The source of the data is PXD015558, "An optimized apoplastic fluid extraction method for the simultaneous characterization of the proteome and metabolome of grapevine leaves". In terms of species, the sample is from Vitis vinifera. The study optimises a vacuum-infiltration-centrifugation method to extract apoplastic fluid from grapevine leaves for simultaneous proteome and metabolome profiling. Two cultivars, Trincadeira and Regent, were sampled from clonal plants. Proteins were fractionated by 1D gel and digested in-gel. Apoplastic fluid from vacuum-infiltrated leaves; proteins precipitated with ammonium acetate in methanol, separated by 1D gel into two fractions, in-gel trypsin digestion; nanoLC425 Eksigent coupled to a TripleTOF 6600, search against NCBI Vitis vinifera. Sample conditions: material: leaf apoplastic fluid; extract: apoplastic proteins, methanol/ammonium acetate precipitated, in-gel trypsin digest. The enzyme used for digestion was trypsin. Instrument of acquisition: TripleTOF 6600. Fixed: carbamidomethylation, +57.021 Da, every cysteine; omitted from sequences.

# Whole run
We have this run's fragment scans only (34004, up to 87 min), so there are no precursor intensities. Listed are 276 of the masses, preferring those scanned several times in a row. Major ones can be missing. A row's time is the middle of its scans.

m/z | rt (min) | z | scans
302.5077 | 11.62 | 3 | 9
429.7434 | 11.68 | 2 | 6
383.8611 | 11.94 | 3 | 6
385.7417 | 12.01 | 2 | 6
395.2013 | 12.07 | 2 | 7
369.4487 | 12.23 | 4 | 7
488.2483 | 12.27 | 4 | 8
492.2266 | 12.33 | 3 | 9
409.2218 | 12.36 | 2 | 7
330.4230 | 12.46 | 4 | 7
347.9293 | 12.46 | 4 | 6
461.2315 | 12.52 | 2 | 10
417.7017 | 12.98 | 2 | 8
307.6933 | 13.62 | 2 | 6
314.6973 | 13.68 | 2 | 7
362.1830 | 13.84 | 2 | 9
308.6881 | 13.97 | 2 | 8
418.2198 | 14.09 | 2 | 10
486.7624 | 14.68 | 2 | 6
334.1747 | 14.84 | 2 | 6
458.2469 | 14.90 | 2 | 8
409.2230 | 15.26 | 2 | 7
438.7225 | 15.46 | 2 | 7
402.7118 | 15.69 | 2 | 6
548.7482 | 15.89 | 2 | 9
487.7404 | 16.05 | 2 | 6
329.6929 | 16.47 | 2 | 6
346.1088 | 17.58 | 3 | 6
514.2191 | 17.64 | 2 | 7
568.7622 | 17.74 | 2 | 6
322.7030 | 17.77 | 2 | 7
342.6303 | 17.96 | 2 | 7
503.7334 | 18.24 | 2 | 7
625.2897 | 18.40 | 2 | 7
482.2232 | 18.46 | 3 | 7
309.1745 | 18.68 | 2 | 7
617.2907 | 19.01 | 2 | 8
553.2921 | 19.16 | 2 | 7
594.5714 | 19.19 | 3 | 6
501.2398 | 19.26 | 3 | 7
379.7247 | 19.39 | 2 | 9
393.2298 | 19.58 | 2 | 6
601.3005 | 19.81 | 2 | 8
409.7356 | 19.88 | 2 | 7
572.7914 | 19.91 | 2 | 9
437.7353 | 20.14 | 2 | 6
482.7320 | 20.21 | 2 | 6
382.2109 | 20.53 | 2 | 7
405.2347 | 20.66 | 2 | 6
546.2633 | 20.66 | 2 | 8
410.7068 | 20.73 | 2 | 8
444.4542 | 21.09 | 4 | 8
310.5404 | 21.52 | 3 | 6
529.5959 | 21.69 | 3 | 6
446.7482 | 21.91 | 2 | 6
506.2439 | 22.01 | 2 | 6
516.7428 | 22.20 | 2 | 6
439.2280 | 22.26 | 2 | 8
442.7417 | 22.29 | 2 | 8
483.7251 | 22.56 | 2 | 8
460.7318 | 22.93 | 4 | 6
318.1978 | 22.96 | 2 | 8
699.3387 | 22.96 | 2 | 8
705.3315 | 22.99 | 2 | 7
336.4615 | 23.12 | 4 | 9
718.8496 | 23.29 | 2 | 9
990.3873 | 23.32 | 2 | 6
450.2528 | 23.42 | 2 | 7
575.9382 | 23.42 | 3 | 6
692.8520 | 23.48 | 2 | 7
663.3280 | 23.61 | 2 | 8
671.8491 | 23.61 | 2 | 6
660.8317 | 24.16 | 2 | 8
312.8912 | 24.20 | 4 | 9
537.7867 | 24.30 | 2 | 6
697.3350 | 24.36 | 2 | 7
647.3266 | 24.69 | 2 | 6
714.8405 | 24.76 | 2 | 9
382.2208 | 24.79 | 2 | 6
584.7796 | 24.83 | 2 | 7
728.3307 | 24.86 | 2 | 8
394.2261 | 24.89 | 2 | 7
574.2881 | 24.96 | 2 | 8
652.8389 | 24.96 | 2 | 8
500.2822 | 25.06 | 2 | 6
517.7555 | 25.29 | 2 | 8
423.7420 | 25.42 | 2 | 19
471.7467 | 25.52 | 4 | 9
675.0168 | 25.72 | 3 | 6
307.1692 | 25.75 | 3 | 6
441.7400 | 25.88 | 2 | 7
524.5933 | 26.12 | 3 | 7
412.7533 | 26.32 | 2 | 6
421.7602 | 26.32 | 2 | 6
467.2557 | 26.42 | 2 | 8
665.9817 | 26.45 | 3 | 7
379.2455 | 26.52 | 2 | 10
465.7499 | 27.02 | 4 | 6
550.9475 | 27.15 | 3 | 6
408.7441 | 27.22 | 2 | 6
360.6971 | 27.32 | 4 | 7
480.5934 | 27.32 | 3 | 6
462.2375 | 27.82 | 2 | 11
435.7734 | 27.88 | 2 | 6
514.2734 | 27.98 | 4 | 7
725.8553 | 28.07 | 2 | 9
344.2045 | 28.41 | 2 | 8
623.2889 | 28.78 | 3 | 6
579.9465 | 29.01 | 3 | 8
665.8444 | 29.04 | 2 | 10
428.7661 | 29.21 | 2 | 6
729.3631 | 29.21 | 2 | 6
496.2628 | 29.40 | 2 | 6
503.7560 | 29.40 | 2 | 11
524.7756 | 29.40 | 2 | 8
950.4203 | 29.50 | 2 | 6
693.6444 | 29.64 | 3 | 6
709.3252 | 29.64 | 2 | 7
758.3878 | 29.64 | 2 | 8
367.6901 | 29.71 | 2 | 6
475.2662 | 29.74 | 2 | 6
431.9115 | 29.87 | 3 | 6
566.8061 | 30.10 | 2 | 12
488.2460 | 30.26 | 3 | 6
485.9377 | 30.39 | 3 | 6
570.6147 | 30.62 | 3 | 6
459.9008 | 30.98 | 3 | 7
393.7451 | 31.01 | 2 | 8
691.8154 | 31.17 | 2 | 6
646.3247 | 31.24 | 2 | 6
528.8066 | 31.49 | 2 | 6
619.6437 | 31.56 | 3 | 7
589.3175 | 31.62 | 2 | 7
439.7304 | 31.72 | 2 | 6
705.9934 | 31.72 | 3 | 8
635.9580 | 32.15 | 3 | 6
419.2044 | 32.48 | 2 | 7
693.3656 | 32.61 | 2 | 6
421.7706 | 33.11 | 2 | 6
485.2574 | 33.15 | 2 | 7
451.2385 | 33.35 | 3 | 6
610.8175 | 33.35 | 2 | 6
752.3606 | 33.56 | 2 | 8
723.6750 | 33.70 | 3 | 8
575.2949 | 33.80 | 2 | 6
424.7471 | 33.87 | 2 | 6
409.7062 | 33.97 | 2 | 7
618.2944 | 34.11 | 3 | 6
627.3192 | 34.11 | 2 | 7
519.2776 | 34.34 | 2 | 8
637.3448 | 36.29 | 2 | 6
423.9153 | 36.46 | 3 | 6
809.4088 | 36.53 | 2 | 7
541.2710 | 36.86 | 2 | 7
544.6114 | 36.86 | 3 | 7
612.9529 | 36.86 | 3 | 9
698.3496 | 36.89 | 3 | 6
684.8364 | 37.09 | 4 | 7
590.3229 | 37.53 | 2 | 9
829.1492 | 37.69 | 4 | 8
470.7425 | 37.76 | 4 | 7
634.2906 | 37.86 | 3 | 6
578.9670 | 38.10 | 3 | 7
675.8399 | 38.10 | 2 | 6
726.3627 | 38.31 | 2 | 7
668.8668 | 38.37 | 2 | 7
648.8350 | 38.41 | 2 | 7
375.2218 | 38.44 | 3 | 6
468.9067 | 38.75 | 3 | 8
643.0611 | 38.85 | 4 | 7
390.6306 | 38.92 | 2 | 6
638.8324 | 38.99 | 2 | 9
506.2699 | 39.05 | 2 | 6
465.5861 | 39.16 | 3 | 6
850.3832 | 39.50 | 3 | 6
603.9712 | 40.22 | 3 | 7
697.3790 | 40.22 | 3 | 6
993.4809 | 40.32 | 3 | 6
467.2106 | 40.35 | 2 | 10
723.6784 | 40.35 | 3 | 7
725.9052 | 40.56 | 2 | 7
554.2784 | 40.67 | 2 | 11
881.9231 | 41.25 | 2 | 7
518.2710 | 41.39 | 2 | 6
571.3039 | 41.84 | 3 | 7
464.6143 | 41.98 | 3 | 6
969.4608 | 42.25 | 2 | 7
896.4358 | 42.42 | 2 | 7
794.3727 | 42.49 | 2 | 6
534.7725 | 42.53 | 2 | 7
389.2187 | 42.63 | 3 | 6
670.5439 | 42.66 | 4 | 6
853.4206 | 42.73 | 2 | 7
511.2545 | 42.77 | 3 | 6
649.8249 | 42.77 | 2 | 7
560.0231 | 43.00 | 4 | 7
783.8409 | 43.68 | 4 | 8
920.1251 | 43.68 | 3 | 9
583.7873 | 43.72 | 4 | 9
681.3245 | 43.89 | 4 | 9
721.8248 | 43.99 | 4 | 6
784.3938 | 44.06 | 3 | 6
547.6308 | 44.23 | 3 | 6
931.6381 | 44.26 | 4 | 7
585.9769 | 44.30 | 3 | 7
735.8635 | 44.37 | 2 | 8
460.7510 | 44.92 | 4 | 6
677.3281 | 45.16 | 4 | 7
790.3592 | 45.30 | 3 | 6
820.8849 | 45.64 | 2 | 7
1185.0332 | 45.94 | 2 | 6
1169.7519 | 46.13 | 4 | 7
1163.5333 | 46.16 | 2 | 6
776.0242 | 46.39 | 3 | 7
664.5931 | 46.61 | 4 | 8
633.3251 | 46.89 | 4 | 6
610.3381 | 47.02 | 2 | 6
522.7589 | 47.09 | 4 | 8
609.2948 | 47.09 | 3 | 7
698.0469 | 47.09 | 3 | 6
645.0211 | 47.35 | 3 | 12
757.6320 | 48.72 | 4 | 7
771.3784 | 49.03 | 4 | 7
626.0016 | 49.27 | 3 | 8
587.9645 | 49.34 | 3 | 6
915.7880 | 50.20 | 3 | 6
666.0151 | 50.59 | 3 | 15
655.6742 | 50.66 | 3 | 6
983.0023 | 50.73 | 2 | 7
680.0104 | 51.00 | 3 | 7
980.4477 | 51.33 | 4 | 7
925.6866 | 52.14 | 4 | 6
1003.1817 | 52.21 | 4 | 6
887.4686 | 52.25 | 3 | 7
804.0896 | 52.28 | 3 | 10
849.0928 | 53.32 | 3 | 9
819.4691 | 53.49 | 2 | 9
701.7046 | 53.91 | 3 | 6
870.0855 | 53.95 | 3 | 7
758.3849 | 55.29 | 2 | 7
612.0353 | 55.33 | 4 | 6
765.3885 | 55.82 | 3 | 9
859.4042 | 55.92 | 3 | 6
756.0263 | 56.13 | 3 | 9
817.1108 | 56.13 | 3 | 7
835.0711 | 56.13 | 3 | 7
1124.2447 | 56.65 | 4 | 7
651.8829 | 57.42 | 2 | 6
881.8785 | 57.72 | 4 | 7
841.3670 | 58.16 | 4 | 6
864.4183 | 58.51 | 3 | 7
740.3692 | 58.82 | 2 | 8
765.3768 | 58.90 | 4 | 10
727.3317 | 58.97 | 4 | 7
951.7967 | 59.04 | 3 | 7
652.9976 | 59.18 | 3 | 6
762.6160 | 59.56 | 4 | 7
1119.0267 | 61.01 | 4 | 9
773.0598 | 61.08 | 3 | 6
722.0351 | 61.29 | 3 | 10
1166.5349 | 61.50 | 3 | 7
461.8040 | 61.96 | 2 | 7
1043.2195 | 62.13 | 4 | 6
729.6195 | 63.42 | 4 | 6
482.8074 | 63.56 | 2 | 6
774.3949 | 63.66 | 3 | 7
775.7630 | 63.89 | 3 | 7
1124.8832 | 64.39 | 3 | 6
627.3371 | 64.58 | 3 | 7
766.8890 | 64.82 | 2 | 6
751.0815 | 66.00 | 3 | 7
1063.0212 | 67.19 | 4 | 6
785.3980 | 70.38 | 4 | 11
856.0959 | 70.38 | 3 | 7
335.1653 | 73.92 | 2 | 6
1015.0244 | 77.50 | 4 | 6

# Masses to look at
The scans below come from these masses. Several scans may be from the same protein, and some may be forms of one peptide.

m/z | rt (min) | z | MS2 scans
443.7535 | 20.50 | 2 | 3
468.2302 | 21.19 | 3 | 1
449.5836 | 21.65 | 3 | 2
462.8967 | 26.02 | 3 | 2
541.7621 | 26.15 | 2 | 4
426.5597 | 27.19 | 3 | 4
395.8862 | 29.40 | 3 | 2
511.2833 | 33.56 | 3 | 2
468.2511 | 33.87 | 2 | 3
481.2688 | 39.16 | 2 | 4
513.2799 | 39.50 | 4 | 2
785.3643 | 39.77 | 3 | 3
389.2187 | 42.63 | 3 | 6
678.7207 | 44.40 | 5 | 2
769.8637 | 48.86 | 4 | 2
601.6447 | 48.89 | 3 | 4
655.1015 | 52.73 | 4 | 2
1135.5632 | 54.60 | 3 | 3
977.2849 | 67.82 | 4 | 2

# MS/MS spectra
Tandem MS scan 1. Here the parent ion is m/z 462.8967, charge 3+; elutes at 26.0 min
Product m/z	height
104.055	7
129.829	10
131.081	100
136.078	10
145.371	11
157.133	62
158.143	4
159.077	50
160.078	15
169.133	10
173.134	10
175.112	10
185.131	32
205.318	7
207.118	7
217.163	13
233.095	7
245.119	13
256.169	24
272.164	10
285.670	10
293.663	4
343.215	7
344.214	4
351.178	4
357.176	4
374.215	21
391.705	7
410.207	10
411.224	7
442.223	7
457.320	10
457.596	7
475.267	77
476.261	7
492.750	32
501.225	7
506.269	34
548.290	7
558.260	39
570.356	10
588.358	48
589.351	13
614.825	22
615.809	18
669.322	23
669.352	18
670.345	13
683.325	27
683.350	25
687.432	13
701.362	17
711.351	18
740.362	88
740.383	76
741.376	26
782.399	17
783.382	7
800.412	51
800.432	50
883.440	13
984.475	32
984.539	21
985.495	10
Best match: SALMTTAYHTYK
P(correct): 0.99
Other contenders: -
From: Subtilisin-like protease SBT1.7 (SBT1.7_12, A0A438DYB0)
Peaks accounted for: 411.224 -> y3, 548.290 -> y4, 711.351 -> y5, 782.399 -> y6, 391.705 -> y6^2, 883.440 -> y7, 442.223 -> y7^2, 984.475 -> y8, 492.750 -> y8^2, 558.260 -> y9^2, 614.825 -> y10^2, 410.207 -> y10^3, 159.077 -> b2, 272.164 -> b3, 131.081 -> a2, 104.055 -> M immonium, 136.078 -> Y immonium, 160.078 -> b2 isotope, 985.495 -> y8 isotope

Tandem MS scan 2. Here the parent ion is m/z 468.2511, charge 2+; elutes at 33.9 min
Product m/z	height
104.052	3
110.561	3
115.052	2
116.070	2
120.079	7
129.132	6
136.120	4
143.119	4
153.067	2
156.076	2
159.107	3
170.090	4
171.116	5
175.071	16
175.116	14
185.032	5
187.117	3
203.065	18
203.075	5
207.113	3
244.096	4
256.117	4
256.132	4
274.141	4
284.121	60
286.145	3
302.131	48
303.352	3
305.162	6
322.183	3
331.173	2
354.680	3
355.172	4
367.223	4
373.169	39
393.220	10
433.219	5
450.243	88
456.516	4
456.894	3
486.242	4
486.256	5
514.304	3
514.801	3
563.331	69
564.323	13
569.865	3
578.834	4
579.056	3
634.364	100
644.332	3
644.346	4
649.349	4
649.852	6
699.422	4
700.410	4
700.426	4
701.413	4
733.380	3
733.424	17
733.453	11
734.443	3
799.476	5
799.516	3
Best match: DSVAIGAFR
P(correct): 0.99
Other contenders: -
From: Subtilisin-like protease SBT1.7 (SBT1.7_12, A0A438DYB0)
Peaks accounted for: 175.116 -> y1, 322.183 -> y2, 393.220 -> y3, 450.243 -> y4, 563.331 -> y5, 634.364 -> y6, 733.424 -> y7, 367.223 -> y7^2, 203.065 -> b2, 302.131 -> b3, 373.169 -> b4, 486.256 -> b5, 305.162 -> y2-17, 433.219 -> y4-17, 284.121 -> b3-18, 355.172 -> b4-18, 175.071 -> a2, 274.141 -> a3, 120.079 -> F immonium

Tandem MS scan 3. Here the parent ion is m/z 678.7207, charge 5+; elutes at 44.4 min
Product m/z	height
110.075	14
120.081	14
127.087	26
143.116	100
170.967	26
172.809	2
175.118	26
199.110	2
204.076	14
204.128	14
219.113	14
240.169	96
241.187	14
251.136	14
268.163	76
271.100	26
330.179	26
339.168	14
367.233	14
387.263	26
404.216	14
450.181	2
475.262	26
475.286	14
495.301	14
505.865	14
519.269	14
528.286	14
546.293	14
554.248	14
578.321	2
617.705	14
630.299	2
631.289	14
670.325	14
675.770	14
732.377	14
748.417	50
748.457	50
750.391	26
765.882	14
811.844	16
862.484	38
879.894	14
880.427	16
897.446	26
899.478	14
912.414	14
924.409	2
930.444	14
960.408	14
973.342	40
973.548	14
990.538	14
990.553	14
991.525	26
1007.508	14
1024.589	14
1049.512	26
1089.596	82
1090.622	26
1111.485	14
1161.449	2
Best match: SPRDDDGHGSHTSTTAVGSAVEGASLFGFAAGTAR
P(correct): 0.90
Other contenders: -
From: a variant or close relative of Subtilisin-like protease SBT1.7 (SBT1.7_12, A0A438DYB0)
Peaks accounted for: 175.118 -> y1, 404.216 -> y4, 475.262 -> y5, 546.293 -> y6, 750.391 -> y8, 897.446 -> y9, 1161.449 -> b11, 811.844 -> b16^2, 1111.485 -> b23^2, 330.179 -> y3-17, 528.286 -> y6-18, 732.377 -> y8-18, 880.427 -> y9-17, 924.409 -> b19-18^2, 960.408 -> b20-17^2, 120.081 -> F immonium

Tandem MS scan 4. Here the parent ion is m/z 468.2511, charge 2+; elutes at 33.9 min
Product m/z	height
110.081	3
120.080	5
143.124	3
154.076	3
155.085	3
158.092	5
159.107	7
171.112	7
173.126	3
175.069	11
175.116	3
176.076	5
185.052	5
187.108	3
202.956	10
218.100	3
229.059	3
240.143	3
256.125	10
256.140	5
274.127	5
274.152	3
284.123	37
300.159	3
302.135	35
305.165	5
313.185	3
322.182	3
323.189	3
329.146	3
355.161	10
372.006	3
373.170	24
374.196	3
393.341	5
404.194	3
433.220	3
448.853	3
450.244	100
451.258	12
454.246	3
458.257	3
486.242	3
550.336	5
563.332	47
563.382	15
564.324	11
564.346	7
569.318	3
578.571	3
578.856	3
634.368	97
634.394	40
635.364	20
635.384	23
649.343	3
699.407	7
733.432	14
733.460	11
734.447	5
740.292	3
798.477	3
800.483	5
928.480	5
Same precursor as scan 2 and at about the same time. Recurring here: scan 2's b3, b4, y1, y2, y4, y5, y6 and y7.
Best match: DSVAIGAFR
P(correct): 0.99
Other contenders: -
From: Subtilisin-like protease SBT1.7 (SBT1.7_12, A0A438DYB0)
Peaks accounted for: 175.116 -> y1, 322.182 -> y2, 450.244 -> y4, 563.332 -> y5, 634.368 -> y6, 733.432 -> y7, 302.135 -> b3, 373.170 -> b4, 486.242 -> b5, 158.092 -> y1-17, 305.165 -> y2-17, 433.220 -> y4-17, 185.052 -> b2-18, 284.123 -> b3-18, 355.161 -> b4-18, 175.069 -> a2, 458.257 -> a5, 171.112 -> int(VA), 187.108 -> int(SV), 313.185 -> int(AIGA), 120.080 -> F immonium, 635.364 -> y6 isotope, 734.447 -> y7 isotope

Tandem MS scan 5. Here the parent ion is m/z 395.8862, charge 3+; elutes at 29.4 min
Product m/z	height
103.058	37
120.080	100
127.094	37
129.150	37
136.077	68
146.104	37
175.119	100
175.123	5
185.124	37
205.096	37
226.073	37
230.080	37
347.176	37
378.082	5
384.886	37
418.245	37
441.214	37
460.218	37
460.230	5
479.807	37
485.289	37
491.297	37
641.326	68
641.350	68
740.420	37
Best match: FGAAVVSLEHR
P(correct): 0.99
Other contenders: -
From: Putative serine protease EDA2 (EDA2_0, A0A438EVQ4)
Peaks accounted for: 175.119 -> y1, 441.214 -> y3, 641.326 -> y5, 740.420 -> y6, 491.297 -> y9^2, 205.096 -> b2, 347.176 -> b4, 120.080 -> F immonium

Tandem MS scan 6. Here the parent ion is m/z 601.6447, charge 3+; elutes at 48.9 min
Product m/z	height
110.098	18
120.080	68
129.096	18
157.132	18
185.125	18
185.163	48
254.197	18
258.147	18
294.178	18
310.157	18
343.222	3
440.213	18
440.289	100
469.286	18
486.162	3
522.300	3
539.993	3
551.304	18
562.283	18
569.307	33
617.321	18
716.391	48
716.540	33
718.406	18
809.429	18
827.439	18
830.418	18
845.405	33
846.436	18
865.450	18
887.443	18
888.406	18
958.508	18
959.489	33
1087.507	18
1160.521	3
Best match: LVFHFADGAEFEPPVK
P(correct): 0.90
Other contenders: -
From: Peptidase A1 domain-containing protein (VitviT2T_030783, A0ABY9E111)
Peaks accounted for: 343.222 -> y3, 440.289 -> y4, 569.307 -> y5, 716.391 -> y6, 845.405 -> y15^2, 830.418 -> b7, 887.443 -> b8, 958.508 -> b9, 1087.507 -> b10, 551.304 -> y5-18, 827.439 -> y7-18, 185.163 -> a2, 294.178 -> int(PPV), 120.080 -> F immonium

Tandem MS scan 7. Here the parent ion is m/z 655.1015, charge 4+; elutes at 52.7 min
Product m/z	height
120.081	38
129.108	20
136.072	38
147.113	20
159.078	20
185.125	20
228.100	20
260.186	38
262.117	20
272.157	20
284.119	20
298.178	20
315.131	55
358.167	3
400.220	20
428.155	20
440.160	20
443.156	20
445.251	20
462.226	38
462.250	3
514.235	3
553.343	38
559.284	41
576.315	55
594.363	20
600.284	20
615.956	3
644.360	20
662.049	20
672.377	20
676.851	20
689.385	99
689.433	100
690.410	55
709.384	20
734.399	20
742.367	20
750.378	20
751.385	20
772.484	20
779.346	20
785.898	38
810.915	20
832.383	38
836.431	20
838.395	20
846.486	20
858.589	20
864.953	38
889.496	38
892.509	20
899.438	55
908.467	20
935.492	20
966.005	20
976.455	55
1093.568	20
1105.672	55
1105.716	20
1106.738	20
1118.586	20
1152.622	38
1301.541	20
Best match: KVSFNIISGTSMSCPHVSGLAALLK
P(correct): 0.90
Other contenders: -
From: Subtilisin-like protease SBT1.7 (SBT1.7_12, A0A438DYB0)
Peaks accounted for: 147.113 -> y1, 772.484 -> y8, 1105.672 -> y11, 553.343 -> y11^2, 742.367 -> y14^2, 785.898 -> y15^2, 836.431 -> y16^2, 864.953 -> y17^2, 908.467 -> y18^2, 576.315 -> b5, 689.385 -> b6, 889.496 -> b8, 445.251 -> b8^2, 676.851 -> b13^2, 615.956 -> b17^3, 899.438 -> y18-18^2, 298.178 -> b3-17, 559.284 -> b5-17, 672.377 -> b6-17, 120.081 -> F immonium

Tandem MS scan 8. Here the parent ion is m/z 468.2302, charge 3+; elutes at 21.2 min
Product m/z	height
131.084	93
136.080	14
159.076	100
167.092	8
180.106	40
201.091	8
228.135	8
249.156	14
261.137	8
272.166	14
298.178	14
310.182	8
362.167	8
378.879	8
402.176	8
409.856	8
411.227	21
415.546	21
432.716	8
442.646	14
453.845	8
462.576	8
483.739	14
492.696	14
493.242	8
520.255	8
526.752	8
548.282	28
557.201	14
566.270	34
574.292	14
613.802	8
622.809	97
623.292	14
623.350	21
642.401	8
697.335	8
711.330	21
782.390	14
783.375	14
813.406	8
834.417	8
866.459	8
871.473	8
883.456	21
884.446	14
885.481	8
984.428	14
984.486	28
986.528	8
Compared with scan 1, this peptide measures about 16.00 Da heavier. The peaks in common include scan 1's b2, b3, y3, y4, y6, y7 and y8. Shifted by that mass, divided by the ion's charge: scan 1's y9^2 to 566.270, y10^3 to 415.546.
Best match: SALM(+15.99)TTAYHTYK
P(correct): 0.99
Other contenders: -
From: Subtilisin-like protease SBT1.7 (SBT1.7_12, A0A438DYB0)
Peaks accounted for: 310.182 -> y2, 411.227 -> y3, 548.282 -> y4, 711.330 -> y5, 782.390 -> y6, 883.456 -> y7, 984.486 -> y8, 566.270 -> y9^2, 622.809 -> y10^2, 415.546 -> y10^3, 159.076 -> b2, 272.166 -> b3, 520.255 -> b5, 483.739 -> y8-18^2, 613.802 -> y10-18^2, 131.084 -> a2, 402.176 -> int(YHT), 884.446 -> y7 isotope

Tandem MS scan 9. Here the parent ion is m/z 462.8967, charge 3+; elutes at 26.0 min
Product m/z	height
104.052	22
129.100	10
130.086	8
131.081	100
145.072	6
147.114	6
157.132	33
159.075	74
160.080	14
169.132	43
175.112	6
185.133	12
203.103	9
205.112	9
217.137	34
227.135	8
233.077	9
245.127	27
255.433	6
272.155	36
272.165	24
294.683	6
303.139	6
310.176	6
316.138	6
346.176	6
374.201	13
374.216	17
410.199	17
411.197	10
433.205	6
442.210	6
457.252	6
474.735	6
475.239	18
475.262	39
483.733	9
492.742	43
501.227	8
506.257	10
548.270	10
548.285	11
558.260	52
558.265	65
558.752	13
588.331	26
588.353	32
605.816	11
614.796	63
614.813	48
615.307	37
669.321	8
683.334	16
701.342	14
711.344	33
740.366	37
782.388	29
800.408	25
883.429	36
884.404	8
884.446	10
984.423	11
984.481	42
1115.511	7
Same precursor as scan 1 and at about the same time. Shared peaks include scan 1's y4, y5, y6, y7, y8, y8^2, y9^2 and y10^2.
Best match: SALMTTAYHTYK
P(correct): 0.99
Other contenders: -
From: Subtilisin-like protease SBT1.7 (SBT1.7_12, A0A438DYB0)
Peaks accounted for: 147.114 -> y1, 310.176 -> y2, 548.285 -> y4, 711.344 -> y5, 782.388 -> y6, 883.429 -> y7, 442.210 -> y7^2, 984.481 -> y8, 492.742 -> y8^2, 1115.511 -> y9, 558.265 -> y9^2, 614.813 -> y10^2, 159.075 -> b2, 272.165 -> b3, 129.100 -> y1-18, 130.086 -> y1-17, 433.205 -> y7-18^2, 483.733 -> y8-18^2, 605.816 -> y10-18^2, 131.081 -> a2, 175.112 -> int(TT-28), 203.103 -> int(TT), 217.137 -> int(LM-28), 245.127 -> int(LM), 346.176 -> int(LMT), 104.052 -> M immonium, 160.080 -> b2 isotope, 615.307 -> y10^2 isotope, 884.446 -> y7 isotope

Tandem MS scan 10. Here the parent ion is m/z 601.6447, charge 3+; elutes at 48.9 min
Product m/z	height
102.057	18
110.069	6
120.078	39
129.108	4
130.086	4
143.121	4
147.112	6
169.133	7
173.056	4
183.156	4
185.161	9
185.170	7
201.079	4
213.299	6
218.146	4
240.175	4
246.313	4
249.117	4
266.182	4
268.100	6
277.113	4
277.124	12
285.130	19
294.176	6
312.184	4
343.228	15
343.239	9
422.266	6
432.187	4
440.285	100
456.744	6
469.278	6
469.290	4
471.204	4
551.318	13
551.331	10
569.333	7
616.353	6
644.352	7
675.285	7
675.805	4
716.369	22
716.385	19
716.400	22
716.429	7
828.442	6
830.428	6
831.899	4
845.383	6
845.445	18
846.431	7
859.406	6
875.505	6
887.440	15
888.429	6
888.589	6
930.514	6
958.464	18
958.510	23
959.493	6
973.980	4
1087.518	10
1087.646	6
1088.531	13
The same precursor as scan 6 and at about the same time. Shared peaks include that scan's b7, b8, b10, y4 and y6.
Best match: LVFHFADGAEFEPPVK
P(correct): 0.99
Other contenders: -
From: Peptidase A1 domain-containing protein (VitviT2T_030783, A0ABY9E111)
Peaks accounted for: 147.112 -> y1, 343.239 -> y3, 440.285 -> y4, 569.333 -> y5, 716.400 -> y6, 845.445 -> y7, 1088.531 -> y10, 644.352 -> b5, 830.428 -> b7, 887.440 -> b8, 958.464 -> b9, 1087.518 -> b10, 130.086 -> y1-17, 551.318 -> y5-18, 828.442 -> y7-17, 185.161 -> a2, 616.353 -> a5, 173.056 -> int(DG), 277.124 -> int(EF), 285.130 -> int(FH), 294.176 -> int(PPV), 471.204 -> int(HFAD), 102.057 -> E immonium, 110.069 -> H immonium, 120.078 -> F immonium, 888.429 -> b8 isotope

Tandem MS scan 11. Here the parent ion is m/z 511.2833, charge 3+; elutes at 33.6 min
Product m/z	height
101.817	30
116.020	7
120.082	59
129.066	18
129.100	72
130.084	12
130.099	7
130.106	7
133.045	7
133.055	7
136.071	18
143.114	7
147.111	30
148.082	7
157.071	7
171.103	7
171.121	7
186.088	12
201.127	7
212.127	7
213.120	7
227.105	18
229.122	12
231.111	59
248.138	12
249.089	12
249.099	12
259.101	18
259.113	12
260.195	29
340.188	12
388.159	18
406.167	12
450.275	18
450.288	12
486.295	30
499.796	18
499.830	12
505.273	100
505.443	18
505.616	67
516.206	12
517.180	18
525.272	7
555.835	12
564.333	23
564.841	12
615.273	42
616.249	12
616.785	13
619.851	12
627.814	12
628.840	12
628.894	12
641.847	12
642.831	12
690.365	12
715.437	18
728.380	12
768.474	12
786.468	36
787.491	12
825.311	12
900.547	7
Best match: QFEEVLATKPEIK
P(correct): 0.99
Other contenders: -
From: Dienelactone hydrolase domain-containing protein (VIT_07s0104g00410, D7TPC1)
Peaks accounted for: 147.111 -> y1, 260.195 -> y2, 486.295 -> y4, 715.437 -> y6, 786.468 -> y7, 450.275 -> y8^2, 499.830 -> y9^2, 564.333 -> y10^2, 628.840 -> y11^2, 129.100 -> y1-18, 130.084 -> y1-17, 768.474 -> y7-18, 555.835 -> y10-17^2, 619.851 -> y11-18^2, 259.113 -> b2-17, 388.159 -> b3-17, 516.206 -> b4-18, 517.180 -> b4-17, 615.273 -> b5-18, 616.249 -> b5-17, 728.380 -> b6-18, 627.814 -> b11-18^2, 248.138 -> a2, 505.273 -> prec-18^3, 505.616 -> prec-17^3, 227.105 -> int(PE), 340.188 -> int(PEI), 120.082 -> F immonium, 130.106 -> y1-18 isotope, 564.841 -> y10^2 isotope

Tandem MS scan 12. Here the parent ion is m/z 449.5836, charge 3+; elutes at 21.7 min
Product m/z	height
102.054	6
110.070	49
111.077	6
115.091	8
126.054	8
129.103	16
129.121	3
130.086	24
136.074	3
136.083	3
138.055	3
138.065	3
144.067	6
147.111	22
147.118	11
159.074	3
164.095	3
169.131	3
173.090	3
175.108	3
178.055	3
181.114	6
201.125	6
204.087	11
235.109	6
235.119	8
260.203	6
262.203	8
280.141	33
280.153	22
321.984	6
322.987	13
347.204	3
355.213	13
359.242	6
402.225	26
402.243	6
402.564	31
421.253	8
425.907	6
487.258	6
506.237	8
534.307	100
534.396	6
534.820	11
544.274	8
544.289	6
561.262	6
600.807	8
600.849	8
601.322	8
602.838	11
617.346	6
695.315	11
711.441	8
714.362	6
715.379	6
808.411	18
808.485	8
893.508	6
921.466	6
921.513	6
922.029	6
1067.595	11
Best match: AAHPEWRPAAIK
P(correct): 0.90
Other contenders: -
From: a variant or close relative of Subtilisin-like protease SBT1.7 (SBT1.7_12, A0A438DYB0)
Peaks accounted for: 147.111 -> y1, 260.203 -> y2, 421.253 -> y7^2, 1067.595 -> y9, 534.307 -> y9^2, 602.838 -> y10^2, 402.225 -> y10^3, 425.907 -> y11^3, 280.141 -> b3, 506.237 -> b5, 544.274 -> b10^2, 600.807 -> b11^2, 129.103 -> y1-18, 130.086 -> y1-17, 115.091 -> a2, 235.119 -> int(HP), 102.054 -> E immonium, 110.070 -> H immonium, 402.564 -> y10^3 isotope

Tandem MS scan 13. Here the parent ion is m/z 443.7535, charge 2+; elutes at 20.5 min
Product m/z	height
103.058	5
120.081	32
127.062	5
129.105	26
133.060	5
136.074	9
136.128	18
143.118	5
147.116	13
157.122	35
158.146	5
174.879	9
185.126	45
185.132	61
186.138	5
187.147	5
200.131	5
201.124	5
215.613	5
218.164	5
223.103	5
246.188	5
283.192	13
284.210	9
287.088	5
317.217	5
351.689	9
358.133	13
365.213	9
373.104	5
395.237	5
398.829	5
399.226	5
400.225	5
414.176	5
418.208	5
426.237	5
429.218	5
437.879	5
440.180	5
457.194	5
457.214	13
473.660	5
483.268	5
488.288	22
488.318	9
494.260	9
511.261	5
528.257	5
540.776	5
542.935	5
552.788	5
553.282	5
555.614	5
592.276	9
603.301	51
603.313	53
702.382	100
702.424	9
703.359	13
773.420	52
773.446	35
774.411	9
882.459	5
Best match: LAVDGNAVK
P(correct): 0.99
Other contenders: -
From: Putative serine protease EDA2 (EDA2_0, A0A438EVQ4)
Peaks accounted for: 147.116 -> y1, 246.188 -> y2, 317.217 -> y3, 488.288 -> y5, 603.313 -> y6, 702.382 -> y7, 351.689 -> y7^2, 773.420 -> y8, 185.126 -> b2, 399.226 -> b4, 129.105 -> y1-18, 553.282 -> b6-17, 358.133 -> int(DGNA), 774.411 -> y8 isotope

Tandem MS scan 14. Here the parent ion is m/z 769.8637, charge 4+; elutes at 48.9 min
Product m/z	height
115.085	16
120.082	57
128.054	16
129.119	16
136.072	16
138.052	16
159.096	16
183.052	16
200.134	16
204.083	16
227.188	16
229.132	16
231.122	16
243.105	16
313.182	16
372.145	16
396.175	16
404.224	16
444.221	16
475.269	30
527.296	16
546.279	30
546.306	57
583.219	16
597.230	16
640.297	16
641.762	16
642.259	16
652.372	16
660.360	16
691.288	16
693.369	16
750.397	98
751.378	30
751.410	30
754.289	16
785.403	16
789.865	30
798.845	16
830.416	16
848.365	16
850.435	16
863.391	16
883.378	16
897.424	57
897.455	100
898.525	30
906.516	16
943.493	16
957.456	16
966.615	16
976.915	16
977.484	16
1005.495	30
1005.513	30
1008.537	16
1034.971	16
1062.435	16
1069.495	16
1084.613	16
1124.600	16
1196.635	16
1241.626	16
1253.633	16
Best match: DDDGHGSHTSTTAVGSAVEGANLFGFAAGTAR
P(correct): 0.90
Other contenders: -
From: Subtilisin-like protease SBT1.7 (SBT1.7_12, A0A438DYB0)
Peaks accounted for: 404.224 -> y4, 475.269 -> y5, 546.306 -> y6, 693.369 -> y7, 750.397 -> y8, 897.455 -> y9, 1124.600 -> y11, 641.762 -> b13^2, 691.288 -> b14^2, 798.845 -> b17^2, 848.365 -> b18^2, 976.915 -> b21^2, 229.132 -> y2-17, 1069.495 -> y23-17^2, 597.230 -> b12-18^2, 754.289 -> b16-18^2, 120.082 -> F immonium, 642.259 -> b13^2 isotope, 751.410 -> y8 isotope

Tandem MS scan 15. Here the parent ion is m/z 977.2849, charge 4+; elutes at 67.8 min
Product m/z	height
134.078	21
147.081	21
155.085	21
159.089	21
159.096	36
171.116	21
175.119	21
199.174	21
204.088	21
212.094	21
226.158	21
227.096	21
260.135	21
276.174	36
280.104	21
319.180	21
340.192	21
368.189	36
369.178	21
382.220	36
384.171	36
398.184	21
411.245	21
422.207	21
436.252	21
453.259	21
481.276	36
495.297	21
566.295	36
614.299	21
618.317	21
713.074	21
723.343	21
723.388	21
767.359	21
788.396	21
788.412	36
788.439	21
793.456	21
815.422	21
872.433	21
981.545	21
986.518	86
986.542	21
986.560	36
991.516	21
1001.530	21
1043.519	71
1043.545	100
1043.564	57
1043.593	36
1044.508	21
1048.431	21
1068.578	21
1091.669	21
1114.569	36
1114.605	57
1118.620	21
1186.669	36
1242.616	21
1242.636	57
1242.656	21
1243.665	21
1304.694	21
Best match: GPNPVTPEILKPDIIAPGVNILAGWTGAAGPTGLQVDTR
P(correct): 0.90
Other contenders: -
From: Subtilisin-like protease SBT1.7 (SBT1.7_12, A0A438DYB0)
Peaks accounted for: 175.119 -> y1, 276.174 -> y2, 618.317 -> y5, 788.439 -> y7, 986.518 -> y9, 1043.545 -> y10, 1114.569 -> y11, 1242.636 -> y13, 155.085 -> b2, 566.295 -> b6, 1243.665 -> b12, 1068.578 -> b21^2, 872.433 -> y8-17, 436.252 -> y8-18^2, 1001.530 -> b10-17, 368.189 -> int(PGVN), 481.276 -> int(PGVNI)

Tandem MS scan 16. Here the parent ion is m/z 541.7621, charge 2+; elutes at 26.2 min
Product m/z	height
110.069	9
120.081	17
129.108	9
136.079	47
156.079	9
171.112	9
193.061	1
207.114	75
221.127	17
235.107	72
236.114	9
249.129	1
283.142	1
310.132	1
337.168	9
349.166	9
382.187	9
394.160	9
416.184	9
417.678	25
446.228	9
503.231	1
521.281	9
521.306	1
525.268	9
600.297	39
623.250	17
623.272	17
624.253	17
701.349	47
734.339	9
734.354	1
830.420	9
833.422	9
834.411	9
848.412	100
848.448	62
Best match: AYFTGPPDSK
P(correct): 0.99
Other contenders: -
From: Dienelactone hydrolase domain-containing protein (VIT_07s0104g00410, D7TPC1)
Peaks accounted for: 349.166 -> y3, 446.228 -> y4, 600.297 -> y6, 701.349 -> y7, 848.412 -> y8, 235.107 -> b2, 382.187 -> b3, 734.354 -> b7, 525.268 -> y5-18, 830.420 -> y8-18, 207.114 -> a2, 120.081 -> F immonium, 136.079 -> Y immonium, 236.114 -> b2 isotope

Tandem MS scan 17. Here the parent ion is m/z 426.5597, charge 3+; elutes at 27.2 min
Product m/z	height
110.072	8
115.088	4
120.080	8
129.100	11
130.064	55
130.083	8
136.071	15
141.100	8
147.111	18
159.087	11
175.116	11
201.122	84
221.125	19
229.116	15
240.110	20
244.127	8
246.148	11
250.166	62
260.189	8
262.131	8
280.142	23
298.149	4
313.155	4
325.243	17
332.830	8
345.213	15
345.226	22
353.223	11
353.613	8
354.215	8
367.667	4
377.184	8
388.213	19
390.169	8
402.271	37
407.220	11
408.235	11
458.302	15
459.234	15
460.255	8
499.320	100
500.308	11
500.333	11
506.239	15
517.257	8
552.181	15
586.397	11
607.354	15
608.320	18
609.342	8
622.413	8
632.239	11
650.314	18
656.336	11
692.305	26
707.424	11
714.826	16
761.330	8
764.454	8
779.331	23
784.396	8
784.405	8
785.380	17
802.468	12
Best match: AAHPEWSPAAIK
P(correct): 0.99
Other contenders: -
From: Subtilisin-like protease SBT1.7 (SBT1.7_12, A0A438DYB0)
Peaks accounted for: 147.111 -> y1, 260.189 -> y2, 402.271 -> y4, 499.320 -> y5, 250.166 -> y5^2, 280.142 -> b3, 377.184 -> b4, 506.239 -> b5, 692.305 -> b6, 779.331 -> b7, 390.169 -> b7^2, 129.100 -> y1-18, 130.083 -> y1-17, 262.131 -> b3-18, 761.330 -> b7-18, 115.088 -> a2, 110.072 -> H immonium, 159.087 -> W immonium

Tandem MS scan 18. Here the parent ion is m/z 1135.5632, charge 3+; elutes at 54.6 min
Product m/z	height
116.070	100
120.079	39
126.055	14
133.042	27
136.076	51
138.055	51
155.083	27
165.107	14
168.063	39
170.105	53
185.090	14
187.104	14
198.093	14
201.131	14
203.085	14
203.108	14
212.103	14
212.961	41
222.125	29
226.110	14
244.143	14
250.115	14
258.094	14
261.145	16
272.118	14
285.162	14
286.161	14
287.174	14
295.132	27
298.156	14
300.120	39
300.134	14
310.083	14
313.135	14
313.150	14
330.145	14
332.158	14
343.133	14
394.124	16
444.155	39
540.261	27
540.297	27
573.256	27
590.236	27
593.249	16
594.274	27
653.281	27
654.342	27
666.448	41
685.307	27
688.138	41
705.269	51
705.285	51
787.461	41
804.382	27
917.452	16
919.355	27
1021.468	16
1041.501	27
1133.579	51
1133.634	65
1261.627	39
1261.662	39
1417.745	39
Best match: SYISSDPNPMATIAPGGTQVGVQPSPVVASFSSR
P(correct): 0.60
Other contenders: -
From: Subtilisin-like protease SBT1.7 (SBT1.7_12, A0A438DYB0), if the peptide is right
Peaks accounted for: 654.342 -> y6, 1133.579 -> y11, 1261.662 -> y12, 1417.745 -> y14, 653.281 -> b6, 244.143 -> y2-18, 332.158 -> y3-17, 120.079 -> F immonium, 136.076 -> Y immonium

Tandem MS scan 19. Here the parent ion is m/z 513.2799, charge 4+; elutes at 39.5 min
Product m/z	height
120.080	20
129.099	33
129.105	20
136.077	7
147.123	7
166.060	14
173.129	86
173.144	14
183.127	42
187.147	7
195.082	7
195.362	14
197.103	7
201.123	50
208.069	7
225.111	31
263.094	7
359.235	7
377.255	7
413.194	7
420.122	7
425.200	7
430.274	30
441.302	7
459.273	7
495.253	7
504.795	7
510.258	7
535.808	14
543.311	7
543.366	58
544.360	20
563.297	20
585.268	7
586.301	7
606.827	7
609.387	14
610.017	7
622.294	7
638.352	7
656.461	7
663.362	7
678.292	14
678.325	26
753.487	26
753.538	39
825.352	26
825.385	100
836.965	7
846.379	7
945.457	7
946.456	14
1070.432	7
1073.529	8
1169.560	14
Best match: SHGPDKGFEDVKPIIAALR
P(correct): 0.90
Other contenders: -
From: Dienelactone hydrolase domain-containing protein (VIT_07s0104g00410, D7TPC1)
Peaks accounted for: 359.235 -> y3, 430.274 -> y4, 543.366 -> y5, 656.461 -> y6, 753.487 -> y7, 377.255 -> y7^2, 441.302 -> y8^2, 622.294 -> b6, 1070.432 -> b10, 1169.560 -> b11, 585.268 -> b11^2, 197.103 -> a2, 120.080 -> F immonium, 544.360 -> y5 isotope

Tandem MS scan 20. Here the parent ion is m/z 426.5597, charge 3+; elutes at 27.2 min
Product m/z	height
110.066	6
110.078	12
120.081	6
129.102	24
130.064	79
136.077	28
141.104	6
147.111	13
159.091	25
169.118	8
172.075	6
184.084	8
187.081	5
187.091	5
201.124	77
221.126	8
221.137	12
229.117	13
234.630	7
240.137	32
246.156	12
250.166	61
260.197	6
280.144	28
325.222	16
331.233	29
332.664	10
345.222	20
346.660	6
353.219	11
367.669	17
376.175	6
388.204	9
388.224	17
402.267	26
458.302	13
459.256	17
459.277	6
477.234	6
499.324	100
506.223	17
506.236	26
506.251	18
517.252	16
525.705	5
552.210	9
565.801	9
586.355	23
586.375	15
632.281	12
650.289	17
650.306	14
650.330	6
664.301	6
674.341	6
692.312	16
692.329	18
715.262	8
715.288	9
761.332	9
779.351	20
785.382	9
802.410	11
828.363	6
Same precursor as scan 17 and at about the same time. Shared peaks include scan 17's b3, b5, b6, y1, y2, y4, y5 and y5^2.
Best match: AAHPEWSPAAIK
P(correct): 0.99
Other contenders: -
From: Subtilisin-like protease SBT1.7 (SBT1.7_12, A0A438DYB0)
Peaks accounted for: 147.111 -> y1, 260.197 -> y2, 331.233 -> y3, 402.267 -> y4, 499.324 -> y5, 250.166 -> y5^2, 586.355 -> y6, 280.144 -> b3, 506.236 -> b5, 692.312 -> b6, 346.660 -> b6^2, 779.351 -> b7, 129.102 -> y1-18, 761.332 -> b7-18, 240.137 -> int(PAA), 353.219 -> int(PAAI), 159.091 -> W immonium

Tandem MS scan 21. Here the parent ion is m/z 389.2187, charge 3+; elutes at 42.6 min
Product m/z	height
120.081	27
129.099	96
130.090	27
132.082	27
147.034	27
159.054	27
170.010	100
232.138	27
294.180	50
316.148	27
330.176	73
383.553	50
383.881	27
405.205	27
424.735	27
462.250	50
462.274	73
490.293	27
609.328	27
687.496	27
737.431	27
Best match: unassigned

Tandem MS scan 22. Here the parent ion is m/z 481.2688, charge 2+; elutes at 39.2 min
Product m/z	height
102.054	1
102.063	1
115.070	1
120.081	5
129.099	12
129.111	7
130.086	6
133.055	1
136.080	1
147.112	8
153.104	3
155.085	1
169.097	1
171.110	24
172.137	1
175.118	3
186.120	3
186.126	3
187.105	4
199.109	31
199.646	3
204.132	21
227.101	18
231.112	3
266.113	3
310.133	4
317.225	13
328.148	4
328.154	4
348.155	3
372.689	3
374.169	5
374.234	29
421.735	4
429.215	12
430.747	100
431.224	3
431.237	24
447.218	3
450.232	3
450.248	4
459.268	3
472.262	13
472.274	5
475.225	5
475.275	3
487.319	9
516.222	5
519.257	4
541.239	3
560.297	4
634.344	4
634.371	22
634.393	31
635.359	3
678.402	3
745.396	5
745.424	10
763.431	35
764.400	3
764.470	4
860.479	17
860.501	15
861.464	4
Best match: TPEFLGLGK
P(correct): 0.90
Other contenders: -
From: Subtilisin-like protease SBT1.7 (SBT1.7_12, A0A438DYB0)
Peaks accounted for: 147.112 -> y1, 204.132 -> y2, 317.225 -> y3, 374.234 -> y4, 487.319 -> y5, 634.393 -> y6, 763.431 -> y7, 860.479 -> y8, 430.747 -> y8^2, 199.109 -> b2, 328.148 -> b3, 475.225 -> b4, 129.099 -> y1-18, 130.086 -> y1-17, 186.120 -> y2-18, 187.105 -> y2-17, 745.424 -> y7-18, 421.735 -> y8-18^2, 310.133 -> b3-18, 171.110 -> a2, 447.218 -> a4, 472.262 -> prec-18^2, 227.101 -> int(PE), 374.169 -> int(PEF), 102.054 -> E immonium, 120.081 -> F immonium

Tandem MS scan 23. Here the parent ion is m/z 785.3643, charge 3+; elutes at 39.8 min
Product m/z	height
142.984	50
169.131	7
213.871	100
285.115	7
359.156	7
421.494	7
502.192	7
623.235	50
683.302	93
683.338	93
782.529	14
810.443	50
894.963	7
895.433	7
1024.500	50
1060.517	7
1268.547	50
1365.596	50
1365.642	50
Best match: SFDDTGLGPVPSSWKGECETGK
P(correct): 0.60
Other contenders: -
From: Subtilisin-like protease SBT1.7 (SBT1.7_12, A0A438DYB0), if the peptide is right
Peaks accounted for: 1268.547 -> y11, 1365.596 -> y12, 683.302 -> y12^2, 894.963 -> y17^2, 1060.517 -> y20^2, 623.235 -> b6

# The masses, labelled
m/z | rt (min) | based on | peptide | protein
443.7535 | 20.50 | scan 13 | LAVDGNAVK | Putative serine protease EDA2 (A0A438EVQ4)
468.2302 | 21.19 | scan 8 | SALM(+15.99)TTAYHTYK | Subtilisin-like protease SBT1.7 (A0A438DYB0)
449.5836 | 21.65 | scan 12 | AAHPEWRPAAIK | a variant or close relative of Subtilisin-like protease SBT1.7 (A0A438DYB0)
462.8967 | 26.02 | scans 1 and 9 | SALMTTAYHTYK | Subtilisin-like protease SBT1.7 (A0A438DYB0)
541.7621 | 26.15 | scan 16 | AYFTGPPDSK | Dienelactone hydrolase domain-containing protein (D7TPC1)
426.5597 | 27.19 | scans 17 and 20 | AAHPEWSPAAIK | Subtilisin-like protease SBT1.7 (A0A438DYB0)
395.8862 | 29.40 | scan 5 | FGAAVVSLEHR | Putative serine protease EDA2 (A0A438EVQ4)
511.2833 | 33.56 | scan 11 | QFEEVLATKPEIK | Dienelactone hydrolase domain-containing protein (D7TPC1)
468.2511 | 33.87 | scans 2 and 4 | DSVAIGAFR | Subtilisin-like protease SBT1.7 (A0A438DYB0)
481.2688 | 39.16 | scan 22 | TPEFLGLGK | Subtilisin-like protease SBT1.7 (A0A438DYB0)
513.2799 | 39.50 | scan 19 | SHGPDKGFEDVKPIIAALR | Dienelactone hydrolase domain-containing protein (D7TPC1)
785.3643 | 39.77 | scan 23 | SFDDTGLGPVPSSWKGECETGK (uncertain) | Subtilisin-like protease SBT1.7 (A0A438DYB0), if the peptide is right
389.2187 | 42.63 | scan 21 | no label | -
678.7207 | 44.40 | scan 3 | SPRDDDGHGSHTSTTAVGSAVEGASLFGFAAGTAR | a variant or close relative of Subtilisin-like protease SBT1.7 (A0A438DYB0)
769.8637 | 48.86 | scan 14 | DDDGHGSHTSTTAVGSAVEGANLFGFAAGTAR | Subtilisin-like protease SBT1.7 (A0A438DYB0)
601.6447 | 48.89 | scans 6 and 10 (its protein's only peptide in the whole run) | LVFHFADGAEFEPPVK | Peptidase A1 domain-containing protein (A0ABY9E111) (rests on one peptide)
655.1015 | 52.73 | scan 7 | KVSFNIISGTSMSCPHVSGLAALLK | Subtilisin-like protease SBT1.7 (A0A438DYB0)
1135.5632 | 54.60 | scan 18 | SYISSDPNPMATIAPGGTQVGVQPSPVVASFSSR (uncertain) | Subtilisin-like protease SBT1.7 (A0A438DYB0), if the peptide is right
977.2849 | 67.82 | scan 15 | GPNPVTPEILKPDIIAPGVNILAGWTGAAGPTGLQVDTR | Subtilisin-like protease SBT1.7 (A0A438DYB0)

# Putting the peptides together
- Scans 1, 2, 3, 4, 7, 8, 9, 12, 14, 15, 17, 20 and 22: 9 peptides of Subtilisin-like protease SBT1.7 (SBT1.7_12, A0A438DYB0) or of its close relatives. Scans 18 and 23 may belong here too.
- Scans 5 and 13: 2 peptides of Putative serine protease EDA2 (EDA2_0, A0A438EVQ4). These scans cover residues 217-227 and 351-359 of its 585 residues.
- Scans 11, 16 and 19: 3 peptides of Dienelactone hydrolase domain-containing protein (VIT_07s0104g00410, D7TPC1). These scans cover residues 30-39, 94-112 and 181-193 of its 237 residues.